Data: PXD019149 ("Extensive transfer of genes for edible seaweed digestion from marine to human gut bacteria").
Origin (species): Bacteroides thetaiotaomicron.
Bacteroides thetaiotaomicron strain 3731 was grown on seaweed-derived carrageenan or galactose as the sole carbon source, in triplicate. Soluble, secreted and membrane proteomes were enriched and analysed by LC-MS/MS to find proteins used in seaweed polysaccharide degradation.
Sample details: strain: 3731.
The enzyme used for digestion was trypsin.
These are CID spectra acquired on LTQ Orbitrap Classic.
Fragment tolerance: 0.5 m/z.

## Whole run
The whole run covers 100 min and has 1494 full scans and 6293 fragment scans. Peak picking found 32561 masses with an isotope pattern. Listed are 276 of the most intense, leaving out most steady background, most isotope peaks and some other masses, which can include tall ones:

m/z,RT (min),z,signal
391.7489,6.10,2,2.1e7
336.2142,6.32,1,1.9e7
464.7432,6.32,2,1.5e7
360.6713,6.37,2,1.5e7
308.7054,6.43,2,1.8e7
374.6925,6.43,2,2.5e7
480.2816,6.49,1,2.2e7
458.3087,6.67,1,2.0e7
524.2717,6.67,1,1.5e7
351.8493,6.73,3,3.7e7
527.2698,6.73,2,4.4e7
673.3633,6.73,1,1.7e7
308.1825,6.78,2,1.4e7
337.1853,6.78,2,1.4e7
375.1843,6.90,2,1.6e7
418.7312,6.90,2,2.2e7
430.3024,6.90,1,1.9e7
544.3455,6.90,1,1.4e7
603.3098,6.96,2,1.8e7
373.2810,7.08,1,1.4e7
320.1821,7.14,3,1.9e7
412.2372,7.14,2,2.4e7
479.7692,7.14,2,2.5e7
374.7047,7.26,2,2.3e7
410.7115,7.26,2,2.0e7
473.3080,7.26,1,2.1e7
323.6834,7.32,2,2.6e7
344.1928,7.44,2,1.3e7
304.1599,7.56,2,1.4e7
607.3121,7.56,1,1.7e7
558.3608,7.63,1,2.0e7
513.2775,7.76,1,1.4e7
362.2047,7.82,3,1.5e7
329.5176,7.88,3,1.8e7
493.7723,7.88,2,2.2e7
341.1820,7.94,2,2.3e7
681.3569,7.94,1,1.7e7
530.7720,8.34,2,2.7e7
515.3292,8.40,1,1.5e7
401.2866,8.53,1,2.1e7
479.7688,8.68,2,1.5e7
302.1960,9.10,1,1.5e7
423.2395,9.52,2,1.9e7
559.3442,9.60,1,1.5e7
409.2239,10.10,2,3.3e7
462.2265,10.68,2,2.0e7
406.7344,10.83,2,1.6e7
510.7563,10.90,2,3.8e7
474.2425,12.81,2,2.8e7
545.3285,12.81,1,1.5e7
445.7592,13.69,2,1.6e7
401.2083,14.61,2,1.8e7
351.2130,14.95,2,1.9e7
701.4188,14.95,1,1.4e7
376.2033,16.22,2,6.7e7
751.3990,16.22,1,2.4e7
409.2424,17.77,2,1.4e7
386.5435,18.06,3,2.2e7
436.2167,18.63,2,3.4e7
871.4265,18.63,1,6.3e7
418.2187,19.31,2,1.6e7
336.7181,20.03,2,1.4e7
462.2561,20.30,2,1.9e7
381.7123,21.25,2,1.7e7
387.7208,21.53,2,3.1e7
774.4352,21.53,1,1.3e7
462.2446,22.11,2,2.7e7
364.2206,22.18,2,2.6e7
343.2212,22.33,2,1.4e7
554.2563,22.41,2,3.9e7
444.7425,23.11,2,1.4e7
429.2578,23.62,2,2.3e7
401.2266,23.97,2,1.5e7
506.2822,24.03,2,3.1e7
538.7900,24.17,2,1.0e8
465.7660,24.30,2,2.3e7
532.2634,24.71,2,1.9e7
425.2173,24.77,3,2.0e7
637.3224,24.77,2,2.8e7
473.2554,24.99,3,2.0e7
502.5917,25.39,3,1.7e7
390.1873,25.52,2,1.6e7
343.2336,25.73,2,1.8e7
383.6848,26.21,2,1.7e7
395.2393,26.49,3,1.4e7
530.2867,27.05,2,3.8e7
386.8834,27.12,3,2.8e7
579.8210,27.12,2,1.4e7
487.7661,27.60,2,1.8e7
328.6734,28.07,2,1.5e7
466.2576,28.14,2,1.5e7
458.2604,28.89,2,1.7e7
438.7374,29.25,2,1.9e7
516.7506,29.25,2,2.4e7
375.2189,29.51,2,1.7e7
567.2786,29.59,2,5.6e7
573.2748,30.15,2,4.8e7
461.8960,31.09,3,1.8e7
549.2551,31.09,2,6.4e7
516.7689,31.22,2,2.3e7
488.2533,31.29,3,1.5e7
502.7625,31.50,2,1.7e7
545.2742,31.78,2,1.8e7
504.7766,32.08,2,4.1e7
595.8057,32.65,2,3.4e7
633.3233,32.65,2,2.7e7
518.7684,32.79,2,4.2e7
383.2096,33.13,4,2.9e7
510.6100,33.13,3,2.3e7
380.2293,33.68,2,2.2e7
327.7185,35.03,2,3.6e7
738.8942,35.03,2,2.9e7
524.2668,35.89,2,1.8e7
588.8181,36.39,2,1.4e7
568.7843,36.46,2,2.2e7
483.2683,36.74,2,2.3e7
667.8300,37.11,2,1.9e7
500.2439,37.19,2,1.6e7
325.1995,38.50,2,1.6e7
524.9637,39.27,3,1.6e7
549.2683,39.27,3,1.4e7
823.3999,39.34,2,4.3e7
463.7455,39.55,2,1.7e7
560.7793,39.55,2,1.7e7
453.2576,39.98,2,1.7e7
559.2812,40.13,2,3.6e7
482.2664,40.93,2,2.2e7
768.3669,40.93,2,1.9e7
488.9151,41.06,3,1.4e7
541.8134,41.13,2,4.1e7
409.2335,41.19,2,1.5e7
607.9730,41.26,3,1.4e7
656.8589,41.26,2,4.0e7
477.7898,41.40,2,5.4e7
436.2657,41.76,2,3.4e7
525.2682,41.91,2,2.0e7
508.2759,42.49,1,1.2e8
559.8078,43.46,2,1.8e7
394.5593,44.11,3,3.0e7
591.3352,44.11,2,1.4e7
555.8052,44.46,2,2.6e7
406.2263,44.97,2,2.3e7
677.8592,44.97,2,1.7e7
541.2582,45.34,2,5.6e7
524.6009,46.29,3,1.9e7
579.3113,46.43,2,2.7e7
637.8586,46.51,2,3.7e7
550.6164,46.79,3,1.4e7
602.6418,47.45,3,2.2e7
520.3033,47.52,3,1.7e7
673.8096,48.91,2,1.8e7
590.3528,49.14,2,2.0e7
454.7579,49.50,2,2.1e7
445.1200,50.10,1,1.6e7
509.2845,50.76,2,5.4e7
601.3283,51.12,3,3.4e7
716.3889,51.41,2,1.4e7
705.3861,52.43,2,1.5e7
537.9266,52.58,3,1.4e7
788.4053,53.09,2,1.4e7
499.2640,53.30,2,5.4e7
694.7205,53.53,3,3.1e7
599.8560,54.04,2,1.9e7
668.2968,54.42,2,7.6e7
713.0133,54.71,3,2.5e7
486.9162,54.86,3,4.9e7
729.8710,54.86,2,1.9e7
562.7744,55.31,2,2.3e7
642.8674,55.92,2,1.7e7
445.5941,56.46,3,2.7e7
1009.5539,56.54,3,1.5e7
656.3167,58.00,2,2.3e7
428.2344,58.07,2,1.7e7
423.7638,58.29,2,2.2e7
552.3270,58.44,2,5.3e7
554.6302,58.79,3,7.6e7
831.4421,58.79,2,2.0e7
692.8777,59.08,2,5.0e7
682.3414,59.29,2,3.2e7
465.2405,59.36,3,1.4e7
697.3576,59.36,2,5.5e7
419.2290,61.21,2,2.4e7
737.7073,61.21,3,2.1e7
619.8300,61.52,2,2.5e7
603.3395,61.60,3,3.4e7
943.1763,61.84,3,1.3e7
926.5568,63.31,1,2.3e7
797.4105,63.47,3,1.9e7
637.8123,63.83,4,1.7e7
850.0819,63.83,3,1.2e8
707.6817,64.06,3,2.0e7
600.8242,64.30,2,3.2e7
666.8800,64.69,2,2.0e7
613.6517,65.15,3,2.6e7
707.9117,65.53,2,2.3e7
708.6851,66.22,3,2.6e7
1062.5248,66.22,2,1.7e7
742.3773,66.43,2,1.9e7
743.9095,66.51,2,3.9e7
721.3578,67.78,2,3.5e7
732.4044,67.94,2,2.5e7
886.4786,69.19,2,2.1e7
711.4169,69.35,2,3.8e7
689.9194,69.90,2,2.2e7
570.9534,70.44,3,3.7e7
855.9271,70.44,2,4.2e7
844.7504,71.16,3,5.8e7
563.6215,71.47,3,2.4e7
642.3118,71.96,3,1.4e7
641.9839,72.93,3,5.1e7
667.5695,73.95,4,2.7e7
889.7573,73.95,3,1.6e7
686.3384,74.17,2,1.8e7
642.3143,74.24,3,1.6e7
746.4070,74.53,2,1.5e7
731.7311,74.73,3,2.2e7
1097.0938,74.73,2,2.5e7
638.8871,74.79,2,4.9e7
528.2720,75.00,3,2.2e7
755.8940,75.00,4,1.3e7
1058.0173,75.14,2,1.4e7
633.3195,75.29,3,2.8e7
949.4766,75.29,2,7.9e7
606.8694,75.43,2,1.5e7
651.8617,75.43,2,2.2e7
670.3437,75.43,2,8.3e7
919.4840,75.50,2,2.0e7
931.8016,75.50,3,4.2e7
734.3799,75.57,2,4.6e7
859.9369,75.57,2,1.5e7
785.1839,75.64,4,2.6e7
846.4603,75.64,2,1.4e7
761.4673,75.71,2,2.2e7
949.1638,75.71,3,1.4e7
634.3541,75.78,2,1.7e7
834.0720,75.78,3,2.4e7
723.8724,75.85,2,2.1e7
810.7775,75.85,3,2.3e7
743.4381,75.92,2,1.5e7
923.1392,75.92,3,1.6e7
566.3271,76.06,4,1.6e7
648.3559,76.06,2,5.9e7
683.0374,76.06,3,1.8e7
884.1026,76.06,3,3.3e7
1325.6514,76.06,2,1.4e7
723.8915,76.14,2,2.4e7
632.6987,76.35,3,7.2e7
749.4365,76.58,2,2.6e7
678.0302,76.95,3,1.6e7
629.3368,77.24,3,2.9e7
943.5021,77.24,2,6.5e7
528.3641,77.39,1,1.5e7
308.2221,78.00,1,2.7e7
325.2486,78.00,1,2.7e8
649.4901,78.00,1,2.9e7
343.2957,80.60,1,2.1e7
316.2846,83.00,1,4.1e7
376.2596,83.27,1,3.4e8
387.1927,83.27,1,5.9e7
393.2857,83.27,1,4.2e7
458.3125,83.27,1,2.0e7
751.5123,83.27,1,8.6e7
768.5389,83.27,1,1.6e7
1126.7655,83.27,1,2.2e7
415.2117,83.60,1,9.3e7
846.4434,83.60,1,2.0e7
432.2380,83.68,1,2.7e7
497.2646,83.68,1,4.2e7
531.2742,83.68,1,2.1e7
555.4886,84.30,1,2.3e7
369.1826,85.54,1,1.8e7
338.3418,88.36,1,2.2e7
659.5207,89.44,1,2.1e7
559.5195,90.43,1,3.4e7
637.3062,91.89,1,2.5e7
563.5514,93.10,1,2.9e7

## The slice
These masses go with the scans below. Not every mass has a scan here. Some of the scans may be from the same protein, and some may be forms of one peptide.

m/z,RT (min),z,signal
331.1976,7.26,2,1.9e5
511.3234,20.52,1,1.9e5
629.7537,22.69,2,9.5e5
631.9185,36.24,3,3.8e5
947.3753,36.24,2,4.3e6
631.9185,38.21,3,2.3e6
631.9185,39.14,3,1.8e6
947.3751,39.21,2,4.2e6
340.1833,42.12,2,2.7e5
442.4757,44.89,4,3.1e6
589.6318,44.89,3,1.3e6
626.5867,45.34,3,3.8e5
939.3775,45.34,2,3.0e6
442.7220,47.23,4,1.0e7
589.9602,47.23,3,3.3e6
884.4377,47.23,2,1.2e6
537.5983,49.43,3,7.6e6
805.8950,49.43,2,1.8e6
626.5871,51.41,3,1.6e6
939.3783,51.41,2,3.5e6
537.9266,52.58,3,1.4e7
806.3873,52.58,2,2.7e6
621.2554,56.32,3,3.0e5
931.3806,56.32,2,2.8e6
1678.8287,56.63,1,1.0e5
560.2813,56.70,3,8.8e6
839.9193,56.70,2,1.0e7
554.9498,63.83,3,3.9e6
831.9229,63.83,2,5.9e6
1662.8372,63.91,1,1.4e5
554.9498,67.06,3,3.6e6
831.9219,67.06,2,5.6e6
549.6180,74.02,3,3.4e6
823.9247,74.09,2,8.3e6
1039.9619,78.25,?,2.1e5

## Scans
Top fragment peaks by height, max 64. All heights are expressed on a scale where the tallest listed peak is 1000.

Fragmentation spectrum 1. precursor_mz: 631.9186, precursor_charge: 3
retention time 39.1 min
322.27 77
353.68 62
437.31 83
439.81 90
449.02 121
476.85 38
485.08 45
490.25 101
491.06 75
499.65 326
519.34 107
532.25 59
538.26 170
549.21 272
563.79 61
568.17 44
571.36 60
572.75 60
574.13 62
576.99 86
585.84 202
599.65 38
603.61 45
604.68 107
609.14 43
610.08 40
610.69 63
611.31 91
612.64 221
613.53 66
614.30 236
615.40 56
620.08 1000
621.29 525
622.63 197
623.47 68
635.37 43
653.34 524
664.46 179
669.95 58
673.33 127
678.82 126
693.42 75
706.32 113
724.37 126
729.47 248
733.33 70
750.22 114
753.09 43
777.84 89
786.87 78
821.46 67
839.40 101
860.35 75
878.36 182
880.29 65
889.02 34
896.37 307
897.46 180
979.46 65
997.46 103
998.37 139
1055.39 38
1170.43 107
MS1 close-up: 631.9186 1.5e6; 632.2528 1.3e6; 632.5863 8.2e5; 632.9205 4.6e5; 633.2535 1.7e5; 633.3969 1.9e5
Possible sequences:
- VGM[+15.9949]NMSNFTGDADTDM[+15.9949]R [more likely than not, 65%]
- VGMNM[+15.9949]SNFTGDADTDM[+15.9949]R [less likely, 30%]
The fragments leave the site open.
Peaks accounted for, taking the likeliest candidate: y2 = 322.27, y3 = 437.31, y8-H2O^2 = 439.81, y8^2 or b8^2 = 449.02, b9^2 or y9^2 = 499.65, b10-H2O^2 = 519.34, b5-NH3 = 532.25, y4 = 538.26, b5 = 549.21, y10^2 = 572.75, b11-H2O^2 = 576.99, b11^2 = 585.84, y5-H2O = 635.37, y5 = 653.34, y12-H2O^2 = 664.46, b13-H2O^2 = 669.95, y12^2 = 673.33, b13^2 = 678.82, y6-H2O = 706.32, y6 = 724.37, b14^2 = 729.47, b7-NH3 = 733.33, b7 = 750.22, b15-H2O^2 = 777.84, y7 = 839.40, y8-H2O = 878.36, y8 = 896.37, y9 = 997.46, b9 = 998.37, b10 = 1055.39, b11 = 1170.43

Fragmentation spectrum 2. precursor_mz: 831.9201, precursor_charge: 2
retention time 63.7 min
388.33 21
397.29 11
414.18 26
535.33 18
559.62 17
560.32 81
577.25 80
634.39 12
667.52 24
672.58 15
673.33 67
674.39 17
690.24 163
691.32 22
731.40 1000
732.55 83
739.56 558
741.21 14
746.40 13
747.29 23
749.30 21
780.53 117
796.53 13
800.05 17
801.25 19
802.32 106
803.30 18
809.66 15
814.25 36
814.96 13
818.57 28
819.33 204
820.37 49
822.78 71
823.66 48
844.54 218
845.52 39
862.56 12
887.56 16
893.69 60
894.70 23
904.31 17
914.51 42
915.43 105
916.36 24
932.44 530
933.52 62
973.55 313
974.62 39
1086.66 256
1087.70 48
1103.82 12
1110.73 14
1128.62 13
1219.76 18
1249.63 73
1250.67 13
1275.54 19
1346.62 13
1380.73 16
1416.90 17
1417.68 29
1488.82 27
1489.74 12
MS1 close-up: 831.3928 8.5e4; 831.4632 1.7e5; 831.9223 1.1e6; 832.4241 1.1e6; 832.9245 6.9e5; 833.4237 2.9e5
Possible sequences:
- ANPMYLELPVM[+15.9949]AAAR [almost certain, 99%]
Peaks accounted for: y4 = 388.33, b4 = 414.18, b5-NH3 = 560.32, b5 = 577.25, y6 = 634.39, b6-NH3 = 673.33, b6-NH3 13C = 674.39, b6 = 690.24, b6 13C = 691.32, y7 = 731.40, y7 13C = 732.55, y13^2 = 739.56, b7-NH3 = 802.32, b7-NH3 13C = 803.30, b7 = 819.33, b7 13C = 820.37, y8 = 844.54, y8 13C = 845.52, b8-H2O = 914.51, b8-NH3 = 915.43, b8-NH3 13C = 916.36, b8 = 932.44, b8 13C = 933.52, y9 = 973.55, y9 13C = 974.62, y10 = 1086.66, y10 13C = 1087.70, b10 = 1128.62, y11 = 1249.63, y11 13C = 1250.67, b12 = 1346.62, b13 = 1417.68, b14 = 1488.82, b14 13C = 1489.74

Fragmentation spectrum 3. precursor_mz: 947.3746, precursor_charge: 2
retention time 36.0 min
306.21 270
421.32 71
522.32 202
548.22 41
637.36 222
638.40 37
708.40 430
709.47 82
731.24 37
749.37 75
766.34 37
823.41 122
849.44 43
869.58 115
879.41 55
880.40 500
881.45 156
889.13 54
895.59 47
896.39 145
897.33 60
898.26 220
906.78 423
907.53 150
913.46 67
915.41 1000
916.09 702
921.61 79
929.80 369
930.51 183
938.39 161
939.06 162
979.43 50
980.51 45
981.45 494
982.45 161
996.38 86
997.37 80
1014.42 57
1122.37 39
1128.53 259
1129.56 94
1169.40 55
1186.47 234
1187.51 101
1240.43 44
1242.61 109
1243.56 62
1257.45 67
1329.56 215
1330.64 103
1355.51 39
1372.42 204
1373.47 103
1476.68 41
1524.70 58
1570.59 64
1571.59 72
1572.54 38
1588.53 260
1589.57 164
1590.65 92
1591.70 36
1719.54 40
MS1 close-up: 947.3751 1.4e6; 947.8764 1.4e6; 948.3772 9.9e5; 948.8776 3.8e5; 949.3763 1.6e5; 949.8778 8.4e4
Possible sequences:
- VGM[+15.9949]NM[+15.9949]SNFTGDADTDMR [almost certain, 99%]
Peaks accounted for: y2 = 306.21, y3 = 421.32, y4 = 522.32, b5-NH3 = 548.22, y5 = 637.36, y5 13C = 638.40, y6 = 708.40, y6 13C = 709.47, b7-NH3 = 749.37, b7 = 766.34, y7 = 823.41, y15^2 = 869.58, y8 = 880.40, y8 13C = 881.45, b8-NH3 = 896.39, b8-NH3 13C = 897.33, y16^2 = 898.26, b8 = 913.46, p-H2O^2 = 938.39, y9 = 981.45, y9 13C = 982.45, b9-H2O = 996.38, b9 = 1014.42, y10 = 1128.53, y10 13C = 1129.56, b11-NH3 = 1169.40, b11 = 1186.47, b11 13C = 1187.51, b12-NH3 = 1240.43, y11 = 1242.61, y11 13C = 1243.56, b12 = 1257.45, y12 = 1329.56, y12 13C = 1330.64, b13-NH3 = 1355.51, y13 = 1476.68, b15-H2O = 1570.59, b15-NH3 = 1571.59, b15-NH3 13C = 1572.54, b15 = 1588.53, b15 13C = 1589.57, y14 = 1590.65, y14 13C = 1591.70, b16 = 1719.54

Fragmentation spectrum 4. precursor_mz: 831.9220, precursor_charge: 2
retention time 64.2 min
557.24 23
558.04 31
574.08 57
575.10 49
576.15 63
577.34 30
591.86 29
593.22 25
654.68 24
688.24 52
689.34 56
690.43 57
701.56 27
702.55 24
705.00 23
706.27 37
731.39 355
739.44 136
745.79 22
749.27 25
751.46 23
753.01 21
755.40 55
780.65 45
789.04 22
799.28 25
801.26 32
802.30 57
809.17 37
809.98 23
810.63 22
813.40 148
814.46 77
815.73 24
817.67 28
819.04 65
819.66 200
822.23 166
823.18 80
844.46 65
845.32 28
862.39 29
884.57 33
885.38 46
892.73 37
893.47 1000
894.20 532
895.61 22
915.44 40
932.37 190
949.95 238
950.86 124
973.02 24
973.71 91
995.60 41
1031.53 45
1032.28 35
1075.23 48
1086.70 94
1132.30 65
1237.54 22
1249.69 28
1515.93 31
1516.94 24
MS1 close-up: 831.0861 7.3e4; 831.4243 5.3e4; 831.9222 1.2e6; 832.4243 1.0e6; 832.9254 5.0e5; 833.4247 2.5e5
Same precursor as scan 2. The peaks in common include that scan's b7, b8, y7, y8, y9, y10, y11 and y13^2.
Possible sequences:
- ANPMYLELPVM[+15.9949]AAAR [highly likely, 90%]
Peaks accounted for: b6 = 690.43, y7 = 731.39, y13^2 = 739.44, b7-NH3 = 802.30, b7 = 819.66, y8 = 844.46, y8 13C = 845.32, b8-NH3 = 915.44, b8 = 932.37, y9 = 973.71, y10 = 1086.70, y11 = 1249.69

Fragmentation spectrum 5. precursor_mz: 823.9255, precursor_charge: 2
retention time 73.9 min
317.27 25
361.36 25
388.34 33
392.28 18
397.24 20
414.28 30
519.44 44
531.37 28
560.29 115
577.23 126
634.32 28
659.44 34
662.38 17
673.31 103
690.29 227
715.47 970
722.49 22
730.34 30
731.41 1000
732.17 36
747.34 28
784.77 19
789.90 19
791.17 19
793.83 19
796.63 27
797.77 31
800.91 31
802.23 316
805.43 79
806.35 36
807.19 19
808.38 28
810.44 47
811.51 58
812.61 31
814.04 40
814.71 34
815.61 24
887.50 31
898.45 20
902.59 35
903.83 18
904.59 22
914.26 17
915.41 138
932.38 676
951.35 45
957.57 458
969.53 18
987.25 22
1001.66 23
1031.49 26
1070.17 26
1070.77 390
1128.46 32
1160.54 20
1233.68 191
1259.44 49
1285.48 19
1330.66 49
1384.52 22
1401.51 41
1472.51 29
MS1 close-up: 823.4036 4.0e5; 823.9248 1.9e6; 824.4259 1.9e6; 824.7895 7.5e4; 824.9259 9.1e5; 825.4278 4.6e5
Relative to scan 2, the neutral mass is about 15.99 Da lighter. The peaks in common include scan 2's b4, b5, b6, b8, b10 and y4. Shifted by that mass: scan 2's b12 to 1330.66, b13 to 1401.51, y7 to 715.47, y9 to 957.57, y10 to 1070.77.
Possible sequences:
- ANPMYLELPVMAAAR [almost certain, 99%]
Peaks accounted for: y3 = 317.27, y4 = 388.34, b4-NH3 = 397.24, b4 = 414.28, y5 = 519.44, b5-NH3 = 560.29, b5 = 577.23, b6-NH3 = 673.31, b6 = 690.29, y7 = 715.47, y13^2 = 731.41, b7-NH3 = 802.23, y8-H2O = 810.44, y8-NH3 = 811.51, y8-NH3 13C = 812.61, b8-NH3 = 915.41, b8 = 932.38, y9 = 957.57, y10 = 1070.77, b10 = 1128.46, y11 = 1233.68, b11 = 1259.44, b12 = 1330.66, b13 = 1401.51

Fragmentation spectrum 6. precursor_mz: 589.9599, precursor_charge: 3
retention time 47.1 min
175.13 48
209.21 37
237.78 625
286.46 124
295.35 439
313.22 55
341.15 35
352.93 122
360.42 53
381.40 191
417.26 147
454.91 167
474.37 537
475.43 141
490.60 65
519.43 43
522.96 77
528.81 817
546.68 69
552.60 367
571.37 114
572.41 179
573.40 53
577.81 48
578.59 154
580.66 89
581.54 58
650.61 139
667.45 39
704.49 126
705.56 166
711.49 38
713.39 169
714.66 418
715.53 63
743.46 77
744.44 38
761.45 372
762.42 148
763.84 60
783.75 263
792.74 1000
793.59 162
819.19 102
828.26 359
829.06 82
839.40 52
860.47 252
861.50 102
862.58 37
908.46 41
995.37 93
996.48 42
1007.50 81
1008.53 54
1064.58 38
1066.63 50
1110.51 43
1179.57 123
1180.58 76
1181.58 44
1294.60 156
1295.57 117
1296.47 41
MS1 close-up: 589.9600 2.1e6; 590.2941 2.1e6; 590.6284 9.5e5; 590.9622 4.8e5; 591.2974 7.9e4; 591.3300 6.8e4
Possible sequences:
- IAGVKEDFFGDN[+0.9840]GGGKR [almost certain, 99%]
Peaks accounted for: y1 = 175.13, y4^2 = 209.21, y5^2 = 237.78, y6^2 = 295.35, a4 = 313.22, b4 = 341.15, y7^2 or y10^3 = 352.93, y8^2 = 381.40, y4 = 417.26, y9^2 = 454.91, y5 = 474.37, y5 13C = 475.43, y10-H2O^2 = 519.43, y16^3 = 552.60, y6-H2O = 571.37, y12^2 = 650.61, b13-H2O^2 = 667.45, y7 = 704.49, b7 = 713.39, y13^2 = 714.66, y8-H2O = 743.46, y8-H2O 13C = 744.44, y8 = 761.45, y8 13C = 762.42, y14^2 = 763.84, y15^2 = 792.74, y16^2 = 828.26, b8 = 860.47, b8 13C = 861.50, y9 = 908.46, b9 = 1007.50, b9 13C = 1008.53, b10 = 1064.58, b11 = 1179.57, b11 13C = 1180.58, b12 = 1294.60, b12 13C = 1295.57

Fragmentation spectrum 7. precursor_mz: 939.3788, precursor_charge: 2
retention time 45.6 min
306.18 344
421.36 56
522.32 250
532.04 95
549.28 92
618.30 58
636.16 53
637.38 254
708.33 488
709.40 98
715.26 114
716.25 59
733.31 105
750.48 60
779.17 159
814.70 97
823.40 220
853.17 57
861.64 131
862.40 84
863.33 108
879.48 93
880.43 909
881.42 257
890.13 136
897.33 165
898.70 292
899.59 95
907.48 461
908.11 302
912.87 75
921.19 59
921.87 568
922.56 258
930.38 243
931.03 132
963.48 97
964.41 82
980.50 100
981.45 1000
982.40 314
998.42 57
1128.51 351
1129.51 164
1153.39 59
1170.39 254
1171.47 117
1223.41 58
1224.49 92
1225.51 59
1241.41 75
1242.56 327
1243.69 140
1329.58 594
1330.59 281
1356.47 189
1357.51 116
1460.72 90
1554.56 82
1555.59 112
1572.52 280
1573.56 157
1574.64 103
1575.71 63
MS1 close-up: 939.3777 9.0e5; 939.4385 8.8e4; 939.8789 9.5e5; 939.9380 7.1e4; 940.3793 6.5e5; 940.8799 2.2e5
Compared with scan 3, this peptide measures about 15.99 Da lighter. Recurring here: scan 3's y5, y6, y7, y8, y9, y10, y11 and y12. Shifted by that mass: that scan's b7 to 750.48, b8 to 897.33, b9 to 998.42, b11 to 1170.39, b12 to 1241.41.
Possible sequences:
- VGM[+15.9949]NMSNFTGDADTDMR [almost certain, 98%]
Peaks accounted for: y2 = 306.18, y3 = 421.36, y4 = 522.32, b5 = 549.28, b6-H2O = 618.30, b6 = 636.16, y5 = 637.38, y6 = 708.33, y6 13C = 709.40, b7-NH3 = 733.31, b7 = 750.48, y7 = 823.40, y15^2 = 861.64, y8-NH3 = 863.33, b8-H2O = 879.48, y8 = 880.43, y8 13C = 881.42, y16^2 = 890.13, b8 = 897.33, p-H2O^2 = 930.38, y9-H2O = 963.48, b9-H2O = 980.50, y9 = 981.45, y9 13C = 982.40, b9 = 998.42, y10 = 1128.51, y10 13C = 1129.51, b11-NH3 = 1153.39, b11 = 1170.39, b11 13C = 1171.47, b12-H2O = 1223.41, b12-NH3 or y11-H2O = 1224.49, b12 = 1241.41, y11 = 1242.56, y11 13C = 1243.69, y12 = 1329.58, y12 13C = 1330.59, b13 = 1356.47, b13 13C = 1357.51, y13 = 1460.72, b15-H2O = 1554.56, b15-NH3 = 1555.59, b15 = 1572.52, b15 13C = 1573.56, y14 = 1574.64, y14 13C = 1575.71

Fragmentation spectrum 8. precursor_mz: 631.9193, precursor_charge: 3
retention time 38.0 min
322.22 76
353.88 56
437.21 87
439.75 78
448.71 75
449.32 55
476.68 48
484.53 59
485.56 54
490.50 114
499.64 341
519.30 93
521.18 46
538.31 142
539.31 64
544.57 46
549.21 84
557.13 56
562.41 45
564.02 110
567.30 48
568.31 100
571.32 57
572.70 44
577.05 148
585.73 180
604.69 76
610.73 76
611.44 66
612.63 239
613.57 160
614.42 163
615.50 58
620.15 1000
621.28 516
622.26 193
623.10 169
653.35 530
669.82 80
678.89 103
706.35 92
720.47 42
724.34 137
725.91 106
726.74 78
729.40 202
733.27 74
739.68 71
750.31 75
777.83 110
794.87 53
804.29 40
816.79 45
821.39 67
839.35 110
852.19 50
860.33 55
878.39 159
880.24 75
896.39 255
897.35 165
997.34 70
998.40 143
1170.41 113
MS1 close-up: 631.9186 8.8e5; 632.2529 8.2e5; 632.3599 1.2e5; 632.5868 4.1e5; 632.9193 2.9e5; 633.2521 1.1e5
Against scan 7, the neutral mass is about 15.99 Da heavier. The peaks in common include scan 7's b5, b7, b9 and b11. Moved by the same mass: scan 7's y2 to 322.22, y3 to 437.21, y4 to 538.31, y5 to 653.35, y6 to 724.34.
Possible sequences:
- VGMNM[+15.9949]SNFTGDADTDM[+15.9949]R [about even, 55%]
- VGM[+15.9949]NMSNFTGDADTDM[+15.9949]R [about even, 45%]
The fragments leave the site open.
Peaks accounted for, taking the likeliest candidate: y2 = 322.22, y3 = 437.21, y8^2 = 448.71, b9^2 or y9^2 = 499.64, b10-H2O^2 = 519.30, y4 = 538.31, y4 13C = 539.31, b5 = 549.21, y10^2 = 572.70, b11^2 = 585.73, y5 = 653.35, b13-H2O^2 = 669.82, b13^2 = 678.89, y6-H2O = 706.35, y6 = 724.34, b14^2 = 729.40, b7-NH3 = 733.27, b7 = 750.31, b15-H2O^2 = 777.83, y14-H2O^2 = 794.87, y7-H2O = 821.39, y7 = 839.35, y8-H2O = 878.39, y8 = 896.39, y9 = 997.34, b9 = 998.40, b11 = 1170.41

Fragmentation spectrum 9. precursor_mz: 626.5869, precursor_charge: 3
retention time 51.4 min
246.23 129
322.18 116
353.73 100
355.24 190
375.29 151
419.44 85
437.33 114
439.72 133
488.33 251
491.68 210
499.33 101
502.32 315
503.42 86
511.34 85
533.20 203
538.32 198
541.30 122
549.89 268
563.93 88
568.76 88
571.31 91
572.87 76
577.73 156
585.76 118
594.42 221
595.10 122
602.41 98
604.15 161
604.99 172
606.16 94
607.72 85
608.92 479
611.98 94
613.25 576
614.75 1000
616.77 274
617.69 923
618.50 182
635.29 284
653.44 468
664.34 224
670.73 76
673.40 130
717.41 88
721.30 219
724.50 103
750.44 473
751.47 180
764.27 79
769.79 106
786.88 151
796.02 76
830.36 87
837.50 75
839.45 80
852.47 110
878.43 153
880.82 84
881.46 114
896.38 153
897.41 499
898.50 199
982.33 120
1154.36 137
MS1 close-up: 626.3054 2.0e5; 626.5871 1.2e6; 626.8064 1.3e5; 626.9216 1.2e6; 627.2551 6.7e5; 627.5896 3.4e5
Possible sequences:
- VGMNMSNFTGDADTDM[+15.9949]R [almost certain, 99%]
Peaks accounted for: y2 = 322.18, y3 = 437.33, b9^2 = 491.68, y9^2 = 499.33, b5 = 533.20, y4 = 538.32, y10^2 = 572.87, b11^2 = 577.73, b12^2 = 613.25, y5-H2O = 635.29, y5 = 653.44, b13^2 = 670.73, y12^2 = 673.40, b7-NH3 = 717.41, b14^2 = 721.30, y6 = 724.50, y14^2 = 796.02, y7 = 839.45, b16^2 or y15-H2O^2 = 852.47, b8 = 881.46, y8 = 896.38, b9 = 982.33, b11 = 1154.36

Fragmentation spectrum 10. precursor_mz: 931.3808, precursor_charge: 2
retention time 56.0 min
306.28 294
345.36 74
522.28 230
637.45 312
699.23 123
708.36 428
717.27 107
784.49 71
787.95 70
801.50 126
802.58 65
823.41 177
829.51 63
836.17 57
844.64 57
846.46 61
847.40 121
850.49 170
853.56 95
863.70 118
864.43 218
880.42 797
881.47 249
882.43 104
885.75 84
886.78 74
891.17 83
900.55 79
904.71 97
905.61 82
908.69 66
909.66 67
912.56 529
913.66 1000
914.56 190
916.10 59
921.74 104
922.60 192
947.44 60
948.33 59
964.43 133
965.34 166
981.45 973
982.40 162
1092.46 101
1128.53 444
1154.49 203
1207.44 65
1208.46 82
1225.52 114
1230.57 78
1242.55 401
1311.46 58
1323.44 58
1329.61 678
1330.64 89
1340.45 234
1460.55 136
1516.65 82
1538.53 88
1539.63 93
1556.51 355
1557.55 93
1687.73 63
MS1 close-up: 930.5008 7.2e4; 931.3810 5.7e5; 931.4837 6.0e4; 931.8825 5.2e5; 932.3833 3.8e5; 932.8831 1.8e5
Compared with scan 9, this peptide measures about 15.99 Da lighter. Shared peaks include scan 9's b11. Shifted by that mass: scan 9's y2 to 306.28, y4 to 522.28, y5 to 637.45, y6 to 708.36, y7 to 823.41.
Possible sequences:
- VGMNMSNFTGDADTDMR [almost certain, 99%]
Peaks accounted for: y2 = 306.28, y4 = 522.28, y5 = 637.45, y6 = 708.36, b7-NH3 = 717.27, y14^2 = 787.95, y7 = 823.41, y15^2 = 853.56, b8-NH3 = 864.43, y8 = 880.42, p-H2O^2 = 922.60, b9-H2O or y9-NH3 = 964.43, b9-NH3 = 965.34, y9 = 981.45, y10 = 1128.53, b11 = 1154.49, b12-H2O = 1207.44, b12-NH3 = 1208.46, b12 = 1225.52, y11 = 1242.55, y12-H2O = 1311.46, b13-NH3 = 1323.44, y12 = 1329.61, y12 13C = 1330.64, b13 = 1340.45, y13 = 1460.55, b15-NH3 = 1539.63, b15 = 1556.51, b15 13C = 1557.55

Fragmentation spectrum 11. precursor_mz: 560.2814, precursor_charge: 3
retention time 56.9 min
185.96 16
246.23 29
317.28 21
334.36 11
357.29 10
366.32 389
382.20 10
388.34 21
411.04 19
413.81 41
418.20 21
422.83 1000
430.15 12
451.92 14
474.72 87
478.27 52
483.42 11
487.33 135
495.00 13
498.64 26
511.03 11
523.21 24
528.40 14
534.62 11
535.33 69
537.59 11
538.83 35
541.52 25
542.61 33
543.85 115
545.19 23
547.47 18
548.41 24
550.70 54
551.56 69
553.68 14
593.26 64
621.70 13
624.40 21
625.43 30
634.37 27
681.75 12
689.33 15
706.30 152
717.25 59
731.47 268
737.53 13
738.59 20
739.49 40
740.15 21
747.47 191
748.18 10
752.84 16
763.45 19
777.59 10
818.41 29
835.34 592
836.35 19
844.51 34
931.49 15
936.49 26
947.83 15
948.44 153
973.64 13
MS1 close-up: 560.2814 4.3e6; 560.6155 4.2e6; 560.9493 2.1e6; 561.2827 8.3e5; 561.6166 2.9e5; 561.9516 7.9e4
Compared with scan 4, this peptide measures about 15.99 Da heavier. Shared peaks include that scan's y7 and y8. Moved by the same mass, divided by the ion's charge: scan 4's b6 to 706.30, b7 to 835.34, b8 to 948.44, y13^2 to 747.47.
Possible sequences:
- ANPM[+15.9949]YLELPVM[+15.9949]AAAR [almost certain, 99%]
Peaks accounted for: y2 = 246.23, y3 = 317.28, y7^2 = 366.32, y4 = 388.34, b7^2 = 418.20, y8^2 = 422.83, b8^2 = 474.72, y9-H2O^2 = 478.27, y9^2 = 487.33, b9^2 = 523.21, y5 = 535.33, y10^2 = 543.85, b5 = 593.26, y11^2 = 625.43, y6 = 634.37, b6 = 706.30, y7 = 731.47, y13^2 = 747.47, b7-NH3 = 818.41, b7 = 835.34, b7 13C = 836.35, y8 = 844.51, b8 = 948.44

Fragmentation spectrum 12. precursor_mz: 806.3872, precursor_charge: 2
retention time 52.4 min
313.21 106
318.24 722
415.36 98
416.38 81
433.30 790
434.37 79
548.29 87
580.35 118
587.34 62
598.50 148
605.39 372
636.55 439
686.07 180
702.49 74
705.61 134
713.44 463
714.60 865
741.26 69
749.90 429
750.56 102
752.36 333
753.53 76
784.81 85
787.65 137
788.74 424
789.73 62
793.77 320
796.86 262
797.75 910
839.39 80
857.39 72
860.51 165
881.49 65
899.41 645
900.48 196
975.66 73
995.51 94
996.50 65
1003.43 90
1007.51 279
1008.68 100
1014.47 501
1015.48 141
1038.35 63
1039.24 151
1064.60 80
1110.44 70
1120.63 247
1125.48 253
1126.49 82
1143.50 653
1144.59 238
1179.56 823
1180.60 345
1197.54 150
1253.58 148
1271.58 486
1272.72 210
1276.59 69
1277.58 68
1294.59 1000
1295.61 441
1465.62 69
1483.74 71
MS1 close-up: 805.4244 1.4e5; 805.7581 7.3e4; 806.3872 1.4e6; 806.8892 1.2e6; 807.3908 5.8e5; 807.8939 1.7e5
Compared with scan 6, the neutral mass is about 156.10 Da lighter. The peaks in common include that scan's b7, b8, b9, b10, b11 and b12. Moved by the same mass, divided by the ion's charge: scan 6's y5 to 318.24 (y4 here), y7 to 548.29 (y6 here), y8 to 605.39 (y7 here), y9 to 752.36 (y8 here), y13^2 to 636.55 (y12^2 here).
Possible sequences:
- IAGVKEDFFGDN[+0.9840]GGGK [almost certain, 99%]
Peaks accounted for: a4 = 313.21, y4 = 318.24, y5 = 433.30, y5 13C = 434.37, y6 = 548.29, b6-H2O = 580.35, y7-H2O = 587.34, b6 = 598.50, y7 = 605.39, y12^2 = 636.55, y13^2 = 686.07, b7 = 713.44, y14^2 = 714.60, y15^2 = 749.90, y8 = 752.36, y8 13C = 753.53, p-H2O^2 = 797.75, b8 = 860.51, y9-H2O = 881.49, y9 = 899.41, y9 13C = 900.48, b9 = 1007.51, b9 13C = 1008.68, y10 = 1014.47, y10 13C = 1015.48, b10 = 1064.60, y11-H2O = 1125.48, y11 = 1143.50, y11 13C = 1144.59, b11 = 1179.56, b11 13C = 1180.60, y12-H2O = 1253.58, y12 = 1271.58, y12 13C = 1272.72, b12-H2O = 1276.59, b12 = 1294.59, b12 13C = 1295.61, b15 = 1465.62

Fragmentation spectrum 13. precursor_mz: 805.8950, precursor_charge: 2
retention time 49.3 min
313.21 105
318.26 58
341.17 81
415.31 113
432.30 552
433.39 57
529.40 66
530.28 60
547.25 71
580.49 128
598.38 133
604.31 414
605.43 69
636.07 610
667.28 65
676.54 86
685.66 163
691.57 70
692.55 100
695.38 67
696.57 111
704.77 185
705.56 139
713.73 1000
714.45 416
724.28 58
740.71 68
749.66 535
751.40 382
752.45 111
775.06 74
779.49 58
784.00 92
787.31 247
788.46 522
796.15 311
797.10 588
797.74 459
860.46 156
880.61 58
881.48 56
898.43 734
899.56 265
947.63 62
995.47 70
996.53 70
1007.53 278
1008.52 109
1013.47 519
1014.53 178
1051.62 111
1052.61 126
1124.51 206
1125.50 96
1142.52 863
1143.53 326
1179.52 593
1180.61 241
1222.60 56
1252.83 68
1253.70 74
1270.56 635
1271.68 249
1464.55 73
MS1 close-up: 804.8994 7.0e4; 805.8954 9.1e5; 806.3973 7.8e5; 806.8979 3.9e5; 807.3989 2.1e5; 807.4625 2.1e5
Relative to scan 12, the neutral mass is about 0.98 Da lighter. Shared peaks include scan 12's b6, b8, b9, b11, y4, y12^2, y13^2 and y15^2.
Possible sequences:
- IAGVKEDFFGDNGGGK [almost certain, 99%]
Peaks accounted for: a4 = 313.21, y4 = 318.26, b4 = 341.17, y5-NH3 = 415.31, y5 = 432.30, y5 13C = 433.39, y6-H2O = 529.40, y6 = 547.25, b6-H2O = 580.49, b6 = 598.38, y7 = 604.31, y7 13C = 605.43, y12^2 = 636.07, y13^2 = 685.66, b7-H2O = 695.38, y14^2 = 713.73, y15^2 = 749.66, y8 = 751.40, y8 13C = 752.45, p-H2O^2 = 797.10, p-NH3^2 = 797.74, b8 = 860.46, y9 = 898.43, y9 13C = 899.56, y10-H2O = 995.47, y10-NH3 = 996.53, b9 = 1007.53, b9 13C = 1008.52, y10 = 1013.47, y10 13C = 1014.53, y11-H2O = 1124.51, y11 = 1142.52, y11 13C = 1143.53, b11 = 1179.52, b11 13C = 1180.61, y12-NH3 = 1253.70, y12 = 1270.56, y12 13C = 1271.68

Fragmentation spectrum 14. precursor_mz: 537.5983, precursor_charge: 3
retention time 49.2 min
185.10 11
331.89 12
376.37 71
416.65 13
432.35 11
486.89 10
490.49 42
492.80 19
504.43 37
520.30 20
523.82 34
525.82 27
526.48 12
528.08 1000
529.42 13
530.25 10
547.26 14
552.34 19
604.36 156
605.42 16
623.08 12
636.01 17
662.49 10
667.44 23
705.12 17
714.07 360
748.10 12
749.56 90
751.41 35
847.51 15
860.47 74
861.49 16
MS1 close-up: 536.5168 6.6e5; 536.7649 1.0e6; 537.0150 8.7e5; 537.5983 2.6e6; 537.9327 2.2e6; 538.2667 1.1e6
The same neutral mass as scan 13, in a different charge state and at about the same time. Shared peaks include that scan's b8, y7, y8, y14^2 and y15^2.
Possible sequences:
- IAGVKEDFFGDNGGGK [highly likely, 90%]
Peaks accounted for: y8^2 = 376.37, b9^2 = 504.43, b10-H2O^2 = 523.82, y7 = 604.36, y7 13C = 605.42, y14^2 = 714.07, y15^2 = 749.56, y8 = 751.41, b8 = 860.47, b8 13C = 861.49

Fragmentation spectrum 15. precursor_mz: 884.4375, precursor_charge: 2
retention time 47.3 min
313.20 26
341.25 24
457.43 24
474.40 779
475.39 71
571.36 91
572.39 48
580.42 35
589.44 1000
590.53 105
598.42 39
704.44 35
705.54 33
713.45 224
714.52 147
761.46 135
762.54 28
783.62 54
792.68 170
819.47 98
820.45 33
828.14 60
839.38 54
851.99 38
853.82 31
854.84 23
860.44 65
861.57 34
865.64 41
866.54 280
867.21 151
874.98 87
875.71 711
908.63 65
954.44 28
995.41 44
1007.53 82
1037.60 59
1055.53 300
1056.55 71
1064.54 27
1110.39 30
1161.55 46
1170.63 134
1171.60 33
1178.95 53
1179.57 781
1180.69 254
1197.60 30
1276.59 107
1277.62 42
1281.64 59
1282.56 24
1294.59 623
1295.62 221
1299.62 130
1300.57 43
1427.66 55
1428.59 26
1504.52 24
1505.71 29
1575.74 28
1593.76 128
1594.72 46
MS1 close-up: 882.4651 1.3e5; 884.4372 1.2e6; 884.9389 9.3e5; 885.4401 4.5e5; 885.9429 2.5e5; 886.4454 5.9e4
Same neutral mass as scan 6, at another charge and at about the same time. The peaks in common include scan 6's b11, b12, y5, y7, y8, y9, y15^2 and y16^2.
Possible sequences:
- IAGVKEDFFGDN[+0.9840]GGGKR [almost certain, 98%]
Peaks accounted for: a4 = 313.20, b4 = 341.25, y5 = 474.40, y5 13C = 475.39, y6-H2O = 571.36, b6-H2O = 580.42, y6 = 589.44, y6 13C = 590.53, b6 = 598.42, y7 = 704.44, b7 = 713.45, y8 = 761.46, y8 13C = 762.54, y15^2 = 792.68, y16^2 = 828.14, b8 = 860.44, b8 13C = 861.57, p-H2O^2 = 875.71, y9 = 908.63, b9 = 1007.53, y10-H2O = 1037.60, y10 = 1055.53, y10 13C = 1056.55, b10 = 1064.54, b11-H2O = 1161.55, y11 = 1170.63, y11 13C = 1171.60, b11 = 1179.57, b11 13C = 1180.69, b12-H2O = 1276.59, y12-H2O = 1281.64, b12 = 1294.59, b12 13C = 1295.62, y12 = 1299.62, y12 13C = 1300.57, y13 = 1427.66, y13 13C = 1428.59, b16-H2O = 1575.74, b16 = 1593.76, b16 13C = 1594.72

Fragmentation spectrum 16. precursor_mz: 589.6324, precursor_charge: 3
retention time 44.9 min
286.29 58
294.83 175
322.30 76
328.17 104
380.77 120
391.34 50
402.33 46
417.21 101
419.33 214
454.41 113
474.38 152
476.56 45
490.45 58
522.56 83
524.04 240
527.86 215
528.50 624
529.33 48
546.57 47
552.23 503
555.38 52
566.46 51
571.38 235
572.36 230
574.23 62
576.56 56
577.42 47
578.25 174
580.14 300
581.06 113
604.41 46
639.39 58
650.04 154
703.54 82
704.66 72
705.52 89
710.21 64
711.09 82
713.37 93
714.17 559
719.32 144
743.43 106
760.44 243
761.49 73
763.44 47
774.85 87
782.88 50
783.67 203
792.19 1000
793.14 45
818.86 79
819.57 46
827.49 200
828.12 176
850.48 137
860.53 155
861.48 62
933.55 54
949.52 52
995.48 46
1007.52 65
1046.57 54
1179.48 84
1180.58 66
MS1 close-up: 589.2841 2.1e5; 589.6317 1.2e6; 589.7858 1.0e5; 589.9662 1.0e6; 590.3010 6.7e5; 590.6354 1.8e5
Against scan 6, the neutral mass is about 0.98 Da lighter. The peaks in common include scan 6's b9, b11, y4, y5, y9^2, y13^2, y14^2 and y16^3.
Possible sequences:
- IAGVKEDFFGDNGGGKR [almost certain, 99%]
Peaks accounted for: y2-NH3 = 286.29, y6^2 = 294.83, y8^2 = 380.77, y4 = 417.21, y9^2 = 454.41, y5 = 474.38, b10-H2O^2 = 524.04, y10^2 = 527.86, y16^3 = 552.23, y6-NH3 = 571.38, y12^2 = 650.04, y7 = 703.54, b7 = 713.37, y13^2 = 714.17, y8-NH3 = 743.43, y8 = 760.44, y8 13C = 761.49, y14^2 = 763.44, y15^2 = 792.19, y16^2 = 827.49, b8 = 860.53, b8 13C = 861.48, b9 = 1007.52, b10-H2O = 1046.57, b11 = 1179.48, b11 13C = 1180.58

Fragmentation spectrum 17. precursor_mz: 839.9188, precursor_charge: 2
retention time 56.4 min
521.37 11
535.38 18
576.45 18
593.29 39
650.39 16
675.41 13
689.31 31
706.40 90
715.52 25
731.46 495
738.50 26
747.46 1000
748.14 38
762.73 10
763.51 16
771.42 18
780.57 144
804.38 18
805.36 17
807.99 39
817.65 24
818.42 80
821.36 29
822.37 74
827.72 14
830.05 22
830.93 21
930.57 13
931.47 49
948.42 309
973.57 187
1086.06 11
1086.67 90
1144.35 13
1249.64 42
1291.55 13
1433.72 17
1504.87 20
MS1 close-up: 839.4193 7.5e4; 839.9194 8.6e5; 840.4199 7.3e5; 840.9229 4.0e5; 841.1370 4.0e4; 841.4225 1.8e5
Same neutral mass as scan 11, in a different charge state. Shared peaks include that scan's b5, b6, b8, y7 and y13^2.
Possible sequences:
- ANPM[+15.9949]YLELPVM[+15.9949]AAAR [almost certain, 99%]
Peaks accounted for: b5 = 593.29, b6-NH3 = 689.31, b6 = 706.40, y7 = 731.46, y13-H2O^2 = 738.50, y13^2 = 747.46, b7-NH3 = 818.42, b8-NH3 = 931.47, b8 = 948.42, y9 = 973.57, y10 = 1086.67, y11 = 1249.64, b13 = 1433.72

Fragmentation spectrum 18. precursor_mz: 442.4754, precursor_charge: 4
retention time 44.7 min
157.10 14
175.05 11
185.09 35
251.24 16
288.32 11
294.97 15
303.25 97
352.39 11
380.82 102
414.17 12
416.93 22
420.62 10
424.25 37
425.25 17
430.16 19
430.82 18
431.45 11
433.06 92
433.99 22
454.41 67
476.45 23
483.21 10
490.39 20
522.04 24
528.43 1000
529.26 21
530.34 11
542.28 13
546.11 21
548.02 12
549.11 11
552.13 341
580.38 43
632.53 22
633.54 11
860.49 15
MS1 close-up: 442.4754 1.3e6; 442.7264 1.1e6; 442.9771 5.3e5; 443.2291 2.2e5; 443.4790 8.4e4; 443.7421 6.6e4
Same neutral mass as scan 16, in a different charge state and at about the same time. Shared peaks include that scan's y8^2, y9^2 and y16^3.
Possible sequences:
- IAGVKEDFFGDNGGGKR [almost certain, 99%]
Peaks accounted for: b2 = 185.09, y2 = 303.25, y8^2 = 380.82, y9^2 = 454.41, y13^3 = 476.45, y16^3 = 552.13, b6-H2O = 580.38

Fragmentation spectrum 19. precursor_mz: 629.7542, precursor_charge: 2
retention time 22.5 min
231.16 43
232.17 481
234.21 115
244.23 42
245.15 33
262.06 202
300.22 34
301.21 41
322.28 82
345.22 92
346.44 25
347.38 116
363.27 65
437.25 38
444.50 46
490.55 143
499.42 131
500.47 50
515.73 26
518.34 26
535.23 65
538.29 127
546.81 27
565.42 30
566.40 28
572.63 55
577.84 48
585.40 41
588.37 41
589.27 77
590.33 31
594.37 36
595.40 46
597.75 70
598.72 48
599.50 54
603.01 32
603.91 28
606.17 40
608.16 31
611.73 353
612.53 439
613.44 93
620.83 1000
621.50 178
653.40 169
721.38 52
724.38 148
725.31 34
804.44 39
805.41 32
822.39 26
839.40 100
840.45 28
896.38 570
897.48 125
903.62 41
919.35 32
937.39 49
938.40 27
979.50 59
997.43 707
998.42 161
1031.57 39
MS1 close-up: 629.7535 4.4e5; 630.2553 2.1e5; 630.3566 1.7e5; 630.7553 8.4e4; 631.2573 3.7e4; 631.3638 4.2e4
Relative to scan 9, the neutral mass is about 619.25 Da lighter. The peaks in common include scan 9's y2, y3, y4, y5, y6, y7, y8 and y9^2. Shifted by that mass: that scan's b8 to 262.06 (b2 here), b9 to 363.27 (b3 here), b11 to 535.23 (b5 here).
Possible sequences:
- NFTGDADTDM[+15.9949]R [almost certain, 99%]
Peaks accounted for: a2 = 234.21, b2-H2O = 244.23, b2 = 262.06, y2 = 322.28, b3-H2O = 345.22, b3 = 363.27, y3 = 437.25, y9^2 = 499.42, b5-NH3 = 518.34, b5 = 535.23, y4 = 538.29, b6-H2O = 588.37, b6-NH3 = 589.27, b6-NH3 13C = 590.33, p-H2O^2 = 620.83, y5 = 653.40, b7 = 721.38, y6 = 724.38, y6 13C = 725.31, b8-H2O = 804.44, y7 = 839.40, y7 13C = 840.45, y8 = 896.38, y8 13C = 897.48, b9-H2O = 919.35, b9 = 937.39, b9 13C = 938.40, y9-H2O = 979.50, y9 = 997.43, y9 13C = 998.42

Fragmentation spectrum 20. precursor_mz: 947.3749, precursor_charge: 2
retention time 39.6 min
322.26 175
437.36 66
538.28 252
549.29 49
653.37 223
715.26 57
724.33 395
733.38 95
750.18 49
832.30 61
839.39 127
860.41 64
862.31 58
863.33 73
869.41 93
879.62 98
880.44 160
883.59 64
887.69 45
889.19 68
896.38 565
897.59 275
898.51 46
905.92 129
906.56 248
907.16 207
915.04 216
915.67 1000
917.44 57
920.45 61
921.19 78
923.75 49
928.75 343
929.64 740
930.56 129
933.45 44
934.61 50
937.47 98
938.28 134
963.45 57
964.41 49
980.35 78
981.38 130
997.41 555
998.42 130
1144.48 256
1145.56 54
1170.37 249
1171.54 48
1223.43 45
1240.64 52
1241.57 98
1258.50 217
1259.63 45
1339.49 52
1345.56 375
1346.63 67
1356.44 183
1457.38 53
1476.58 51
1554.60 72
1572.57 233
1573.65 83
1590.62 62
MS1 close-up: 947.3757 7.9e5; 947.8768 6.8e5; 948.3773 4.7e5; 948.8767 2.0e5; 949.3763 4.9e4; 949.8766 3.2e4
Relative to scan 7, the neutral mass is about 15.99 Da heavier. Recurring here: scan 7's b5, b7, b11, b12, b13 and b15. Moved by the same mass: scan 7's y2 to 322.26, y3 to 437.36, y4 to 538.28, y5 to 653.37, y6 to 724.33.
Possible sequences:
- VGM[+15.9949]NMSNFTGDADTDM[+15.9949]R [highly likely, 95%]
Peaks accounted for: y2 = 322.26, y3 = 437.36, y4 = 538.28, b5 = 549.29, y5 = 653.37, y6 = 724.33, b7-NH3 = 733.38, b7 = 750.18, y7 = 839.39, y15^2 or a8 = 869.41, b8-NH3 = 880.44, y8 = 896.38, p-H2O^2 = 938.28, b9-NH3 = 981.38, y9 = 997.41, y10 = 1144.48, y10 13C = 1145.56, b11 = 1170.37, b11 13C = 1171.54, b12-H2O = 1223.43, y11-H2O = 1240.64, b12 = 1241.57, y11 = 1258.50, y11 13C = 1259.63, b13-NH3 = 1339.49, y12 = 1345.56, y12 13C = 1346.63, b13 = 1356.44, y13 = 1476.58, b15-H2O = 1554.60, b15 = 1572.57, y14 = 1590.62

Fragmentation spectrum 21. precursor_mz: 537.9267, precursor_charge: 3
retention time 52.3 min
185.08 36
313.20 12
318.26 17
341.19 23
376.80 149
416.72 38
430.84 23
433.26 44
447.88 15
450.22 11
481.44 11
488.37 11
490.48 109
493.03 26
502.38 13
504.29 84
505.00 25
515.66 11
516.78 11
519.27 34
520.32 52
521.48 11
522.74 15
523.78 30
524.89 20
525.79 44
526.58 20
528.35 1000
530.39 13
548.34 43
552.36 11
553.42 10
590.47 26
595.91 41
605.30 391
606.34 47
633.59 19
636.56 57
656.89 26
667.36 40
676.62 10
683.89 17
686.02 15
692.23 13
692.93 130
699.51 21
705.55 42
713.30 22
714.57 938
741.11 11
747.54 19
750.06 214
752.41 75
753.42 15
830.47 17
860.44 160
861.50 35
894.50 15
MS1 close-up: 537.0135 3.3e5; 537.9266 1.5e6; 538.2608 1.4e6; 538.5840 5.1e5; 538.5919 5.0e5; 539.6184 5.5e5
The same neutral mass as scan 12, at another charge and at about the same time. Shared peaks include scan 12's b8, y5, y6, y7, y8, y12^2, y14^2 and y15^2.
Possible sequences:
- IAGVKEDFFGDN[+0.9840]GGGK [almost certain, 98%]
Peaks accounted for: b2 = 185.08, b4 = 341.19, y8^2 = 376.80, b8^2 = 430.84, y5 = 433.26, b9^2 = 504.29, y6 = 548.34, b11^2 = 590.47, y7 = 605.30, y7 13C = 606.34, y12^2 = 636.56, b13-H2O^2 = 667.36, b7 = 713.30, y14^2 = 714.57, y15^2 = 750.06, y8 = 752.41, y8 13C = 753.42, b8 = 860.44, b8 13C = 861.50

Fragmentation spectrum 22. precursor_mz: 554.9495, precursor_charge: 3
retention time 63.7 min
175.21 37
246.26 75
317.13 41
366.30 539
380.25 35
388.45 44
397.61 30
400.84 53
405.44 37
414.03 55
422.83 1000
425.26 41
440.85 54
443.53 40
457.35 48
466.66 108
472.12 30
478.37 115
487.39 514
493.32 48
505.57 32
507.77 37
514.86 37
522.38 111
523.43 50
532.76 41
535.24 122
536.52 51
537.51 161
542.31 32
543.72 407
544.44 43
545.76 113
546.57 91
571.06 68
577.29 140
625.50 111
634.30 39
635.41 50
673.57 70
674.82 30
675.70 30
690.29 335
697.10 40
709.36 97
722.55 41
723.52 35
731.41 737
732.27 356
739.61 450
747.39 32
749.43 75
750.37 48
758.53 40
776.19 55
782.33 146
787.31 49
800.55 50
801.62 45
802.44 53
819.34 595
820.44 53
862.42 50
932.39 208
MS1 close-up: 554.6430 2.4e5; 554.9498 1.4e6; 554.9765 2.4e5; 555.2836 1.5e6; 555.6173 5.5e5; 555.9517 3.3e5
Same neutral mass as scan 2, in a different charge state and at about the same time. Shared peaks include scan 2's b5, b6, b7, b8, y6, y7 and y13^2.
Possible sequences:
- ANPMYLELPVM[+15.9949]AAAR [almost certain, 99%]
Peaks accounted for: y1 = 175.21, y2 = 246.26, y3 = 317.13, y7^2 = 366.30, y8^2 = 422.83, b8^2 = 466.66, y9-H2O^2 = 478.37, y9^2 = 487.39, y5 = 535.24, y10^2 = 543.72, b5 = 577.29, y11^2 = 625.50, y6 = 634.30, b6 = 690.29, b13^2 = 709.36, y7 = 731.41, y7 13C = 732.27, y13^2 = 739.61, b7 = 819.34, b7 13C = 820.44, b8 = 932.39

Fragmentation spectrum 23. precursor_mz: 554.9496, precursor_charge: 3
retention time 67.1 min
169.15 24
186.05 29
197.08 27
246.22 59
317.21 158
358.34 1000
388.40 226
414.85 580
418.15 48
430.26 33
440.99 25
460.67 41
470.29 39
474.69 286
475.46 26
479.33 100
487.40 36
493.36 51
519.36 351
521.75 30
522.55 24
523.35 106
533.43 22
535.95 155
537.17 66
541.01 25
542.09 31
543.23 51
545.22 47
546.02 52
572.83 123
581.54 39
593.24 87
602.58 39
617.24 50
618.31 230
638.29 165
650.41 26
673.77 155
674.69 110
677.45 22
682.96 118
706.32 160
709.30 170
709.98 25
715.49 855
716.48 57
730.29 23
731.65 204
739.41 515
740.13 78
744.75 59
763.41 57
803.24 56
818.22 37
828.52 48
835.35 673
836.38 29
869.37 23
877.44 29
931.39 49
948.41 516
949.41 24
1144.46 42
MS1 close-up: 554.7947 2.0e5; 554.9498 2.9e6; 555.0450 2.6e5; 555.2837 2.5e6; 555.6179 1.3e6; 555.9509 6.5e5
The same precursor as scan 22, but 3 min later. A modification may sit on another residue here, which would move the fragments between the two sites. Shared peaks include that scan's b13^2, y2, y3 and y13^2.
Possible sequences:
- ANPM[+15.9949]YLELPVMAAAR [almost certain, 99%]
Peaks accounted for: b2-NH3 = 169.15, b2 = 186.05, y2 = 246.22, y3 = 317.21, y7^2 = 358.34, y4 = 388.40, y8^2 = 414.85, b7^2 = 418.15, b4 = 430.26, b8^2 = 474.69, y9^2 = 479.33, y5 = 519.36, b9^2 = 523.35, y10^2 = 535.95, b10^2 = 572.83, b5 = 593.24, y11^2 = 617.24, y6 = 618.31, b11^2 = 638.29, b12^2 = 673.77, b6 = 706.32, b13^2 = 709.30, y7 = 715.49, y7 13C = 716.48, y13^2 = 739.41, y8 = 828.52, b7 = 835.35, b7 13C = 836.38, b8-NH3 = 931.39, b8 = 948.41, b8 13C = 949.41, b10 = 1144.46

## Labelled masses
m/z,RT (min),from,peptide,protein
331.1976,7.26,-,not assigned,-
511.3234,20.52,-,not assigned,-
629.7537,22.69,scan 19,NFTGDADTDM[+15.9949]R,Porin family protein (A0A173TQS5)
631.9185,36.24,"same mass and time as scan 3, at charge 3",VGM[+15.9949]NM[+15.9949]SNFTGDADTDMR,Porin family protein (A0A173TQS5)
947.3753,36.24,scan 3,VGM[+15.9949]NM[+15.9949]SNFTGDADTDMR,Porin family protein (A0A173TQS5)
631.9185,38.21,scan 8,VGMNM[+15.9949]SNFTGDADTDM[+15.9949]R (site uncertain),Porin family protein (A0A173TQS5)
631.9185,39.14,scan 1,VGM[+15.9949]NMSNFTGDADTDM[+15.9949]R (site uncertain),Porin family protein (A0A173TQS5)
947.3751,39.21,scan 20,VGM[+15.9949]NMSNFTGDADTDM[+15.9949]R,Porin family protein (A0A173TQS5)
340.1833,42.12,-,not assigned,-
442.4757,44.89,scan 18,IAGVKEDFFGDNGGGKR,Porin family protein (A0A173TQS5)
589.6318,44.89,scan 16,IAGVKEDFFGDNGGGKR,Porin family protein (A0A173TQS5)
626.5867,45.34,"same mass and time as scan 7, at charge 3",VGM[+15.9949]NMSNFTGDADTDMR,Porin family protein (A0A173TQS5)
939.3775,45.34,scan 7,VGM[+15.9949]NMSNFTGDADTDMR,Porin family protein (A0A173TQS5)
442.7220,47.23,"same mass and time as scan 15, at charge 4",IAGVKEDFFGDN[+0.9840]GGGKR,Porin family protein (A0A173TQS5)
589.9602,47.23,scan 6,IAGVKEDFFGDN[+0.9840]GGGKR,Porin family protein (A0A173TQS5)
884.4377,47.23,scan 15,IAGVKEDFFGDN[+0.9840]GGGKR,Porin family protein (A0A173TQS5)
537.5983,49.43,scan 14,IAGVKEDFFGDNGGGK,Porin family protein (A0A173TQS5)
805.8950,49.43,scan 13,IAGVKEDFFGDNGGGK,Porin family protein (A0A173TQS5)
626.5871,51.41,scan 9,VGMNMSNFTGDADTDM[+15.9949]R,Porin family protein (A0A173TQS5)
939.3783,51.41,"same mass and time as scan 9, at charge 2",VGMNMSNFTGDADTDM[+15.9949]R,Porin family protein (A0A173TQS5)
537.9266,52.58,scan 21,IAGVKEDFFGDN[+0.9840]GGGK,Porin family protein (A0A173TQS5)
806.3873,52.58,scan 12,IAGVKEDFFGDN[+0.9840]GGGK,Porin family protein (A0A173TQS5)
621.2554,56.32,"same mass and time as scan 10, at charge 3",VGMNMSNFTGDADTDMR,Porin family protein (A0A173TQS5)
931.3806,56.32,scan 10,VGMNMSNFTGDADTDMR,Porin family protein (A0A173TQS5)
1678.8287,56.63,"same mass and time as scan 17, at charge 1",ANPM[+15.9949]YLELPVM[+15.9949]AAAR,Porin family protein (A0A173TQS5)
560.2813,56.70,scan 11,ANPM[+15.9949]YLELPVM[+15.9949]AAAR,Porin family protein (A0A173TQS5)
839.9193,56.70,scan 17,ANPM[+15.9949]YLELPVM[+15.9949]AAAR,Porin family protein (A0A173TQS5)
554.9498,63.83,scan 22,ANPMYLELPVM[+15.9949]AAAR,Porin family protein (A0A173TQS5)
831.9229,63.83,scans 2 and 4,ANPMYLELPVM[+15.9949]AAAR,Porin family protein (A0A173TQS5)
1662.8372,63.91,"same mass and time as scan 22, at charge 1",ANPMYLELPVM[+15.9949]AAAR,Porin family protein (A0A173TQS5)
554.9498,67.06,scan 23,ANPM[+15.9949]YLELPVMAAAR,Porin family protein (A0A173TQS5)
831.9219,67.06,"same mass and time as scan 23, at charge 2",ANPM[+15.9949]YLELPVMAAAR,Porin family protein (A0A173TQS5)
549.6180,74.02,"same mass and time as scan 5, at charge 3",ANPMYLELPVMAAAR,Porin family protein (A0A173TQS5)
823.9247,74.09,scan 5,ANPMYLELPVMAAAR,Porin family protein (A0A173TQS5)
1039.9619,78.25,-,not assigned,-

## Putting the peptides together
- Scans 1, 2, 3, 4, 5, 6, 7, 8, 9, 10, 11, 12, 13, 14, 15, 16, 17, 18, 19, 20, 21, 22 and 23: 5 peptides of Porin family protein (DW011_22290, A0A173TQS5). These scans cover residues 27-43, 80-94 and 121-137 of its 186 residues.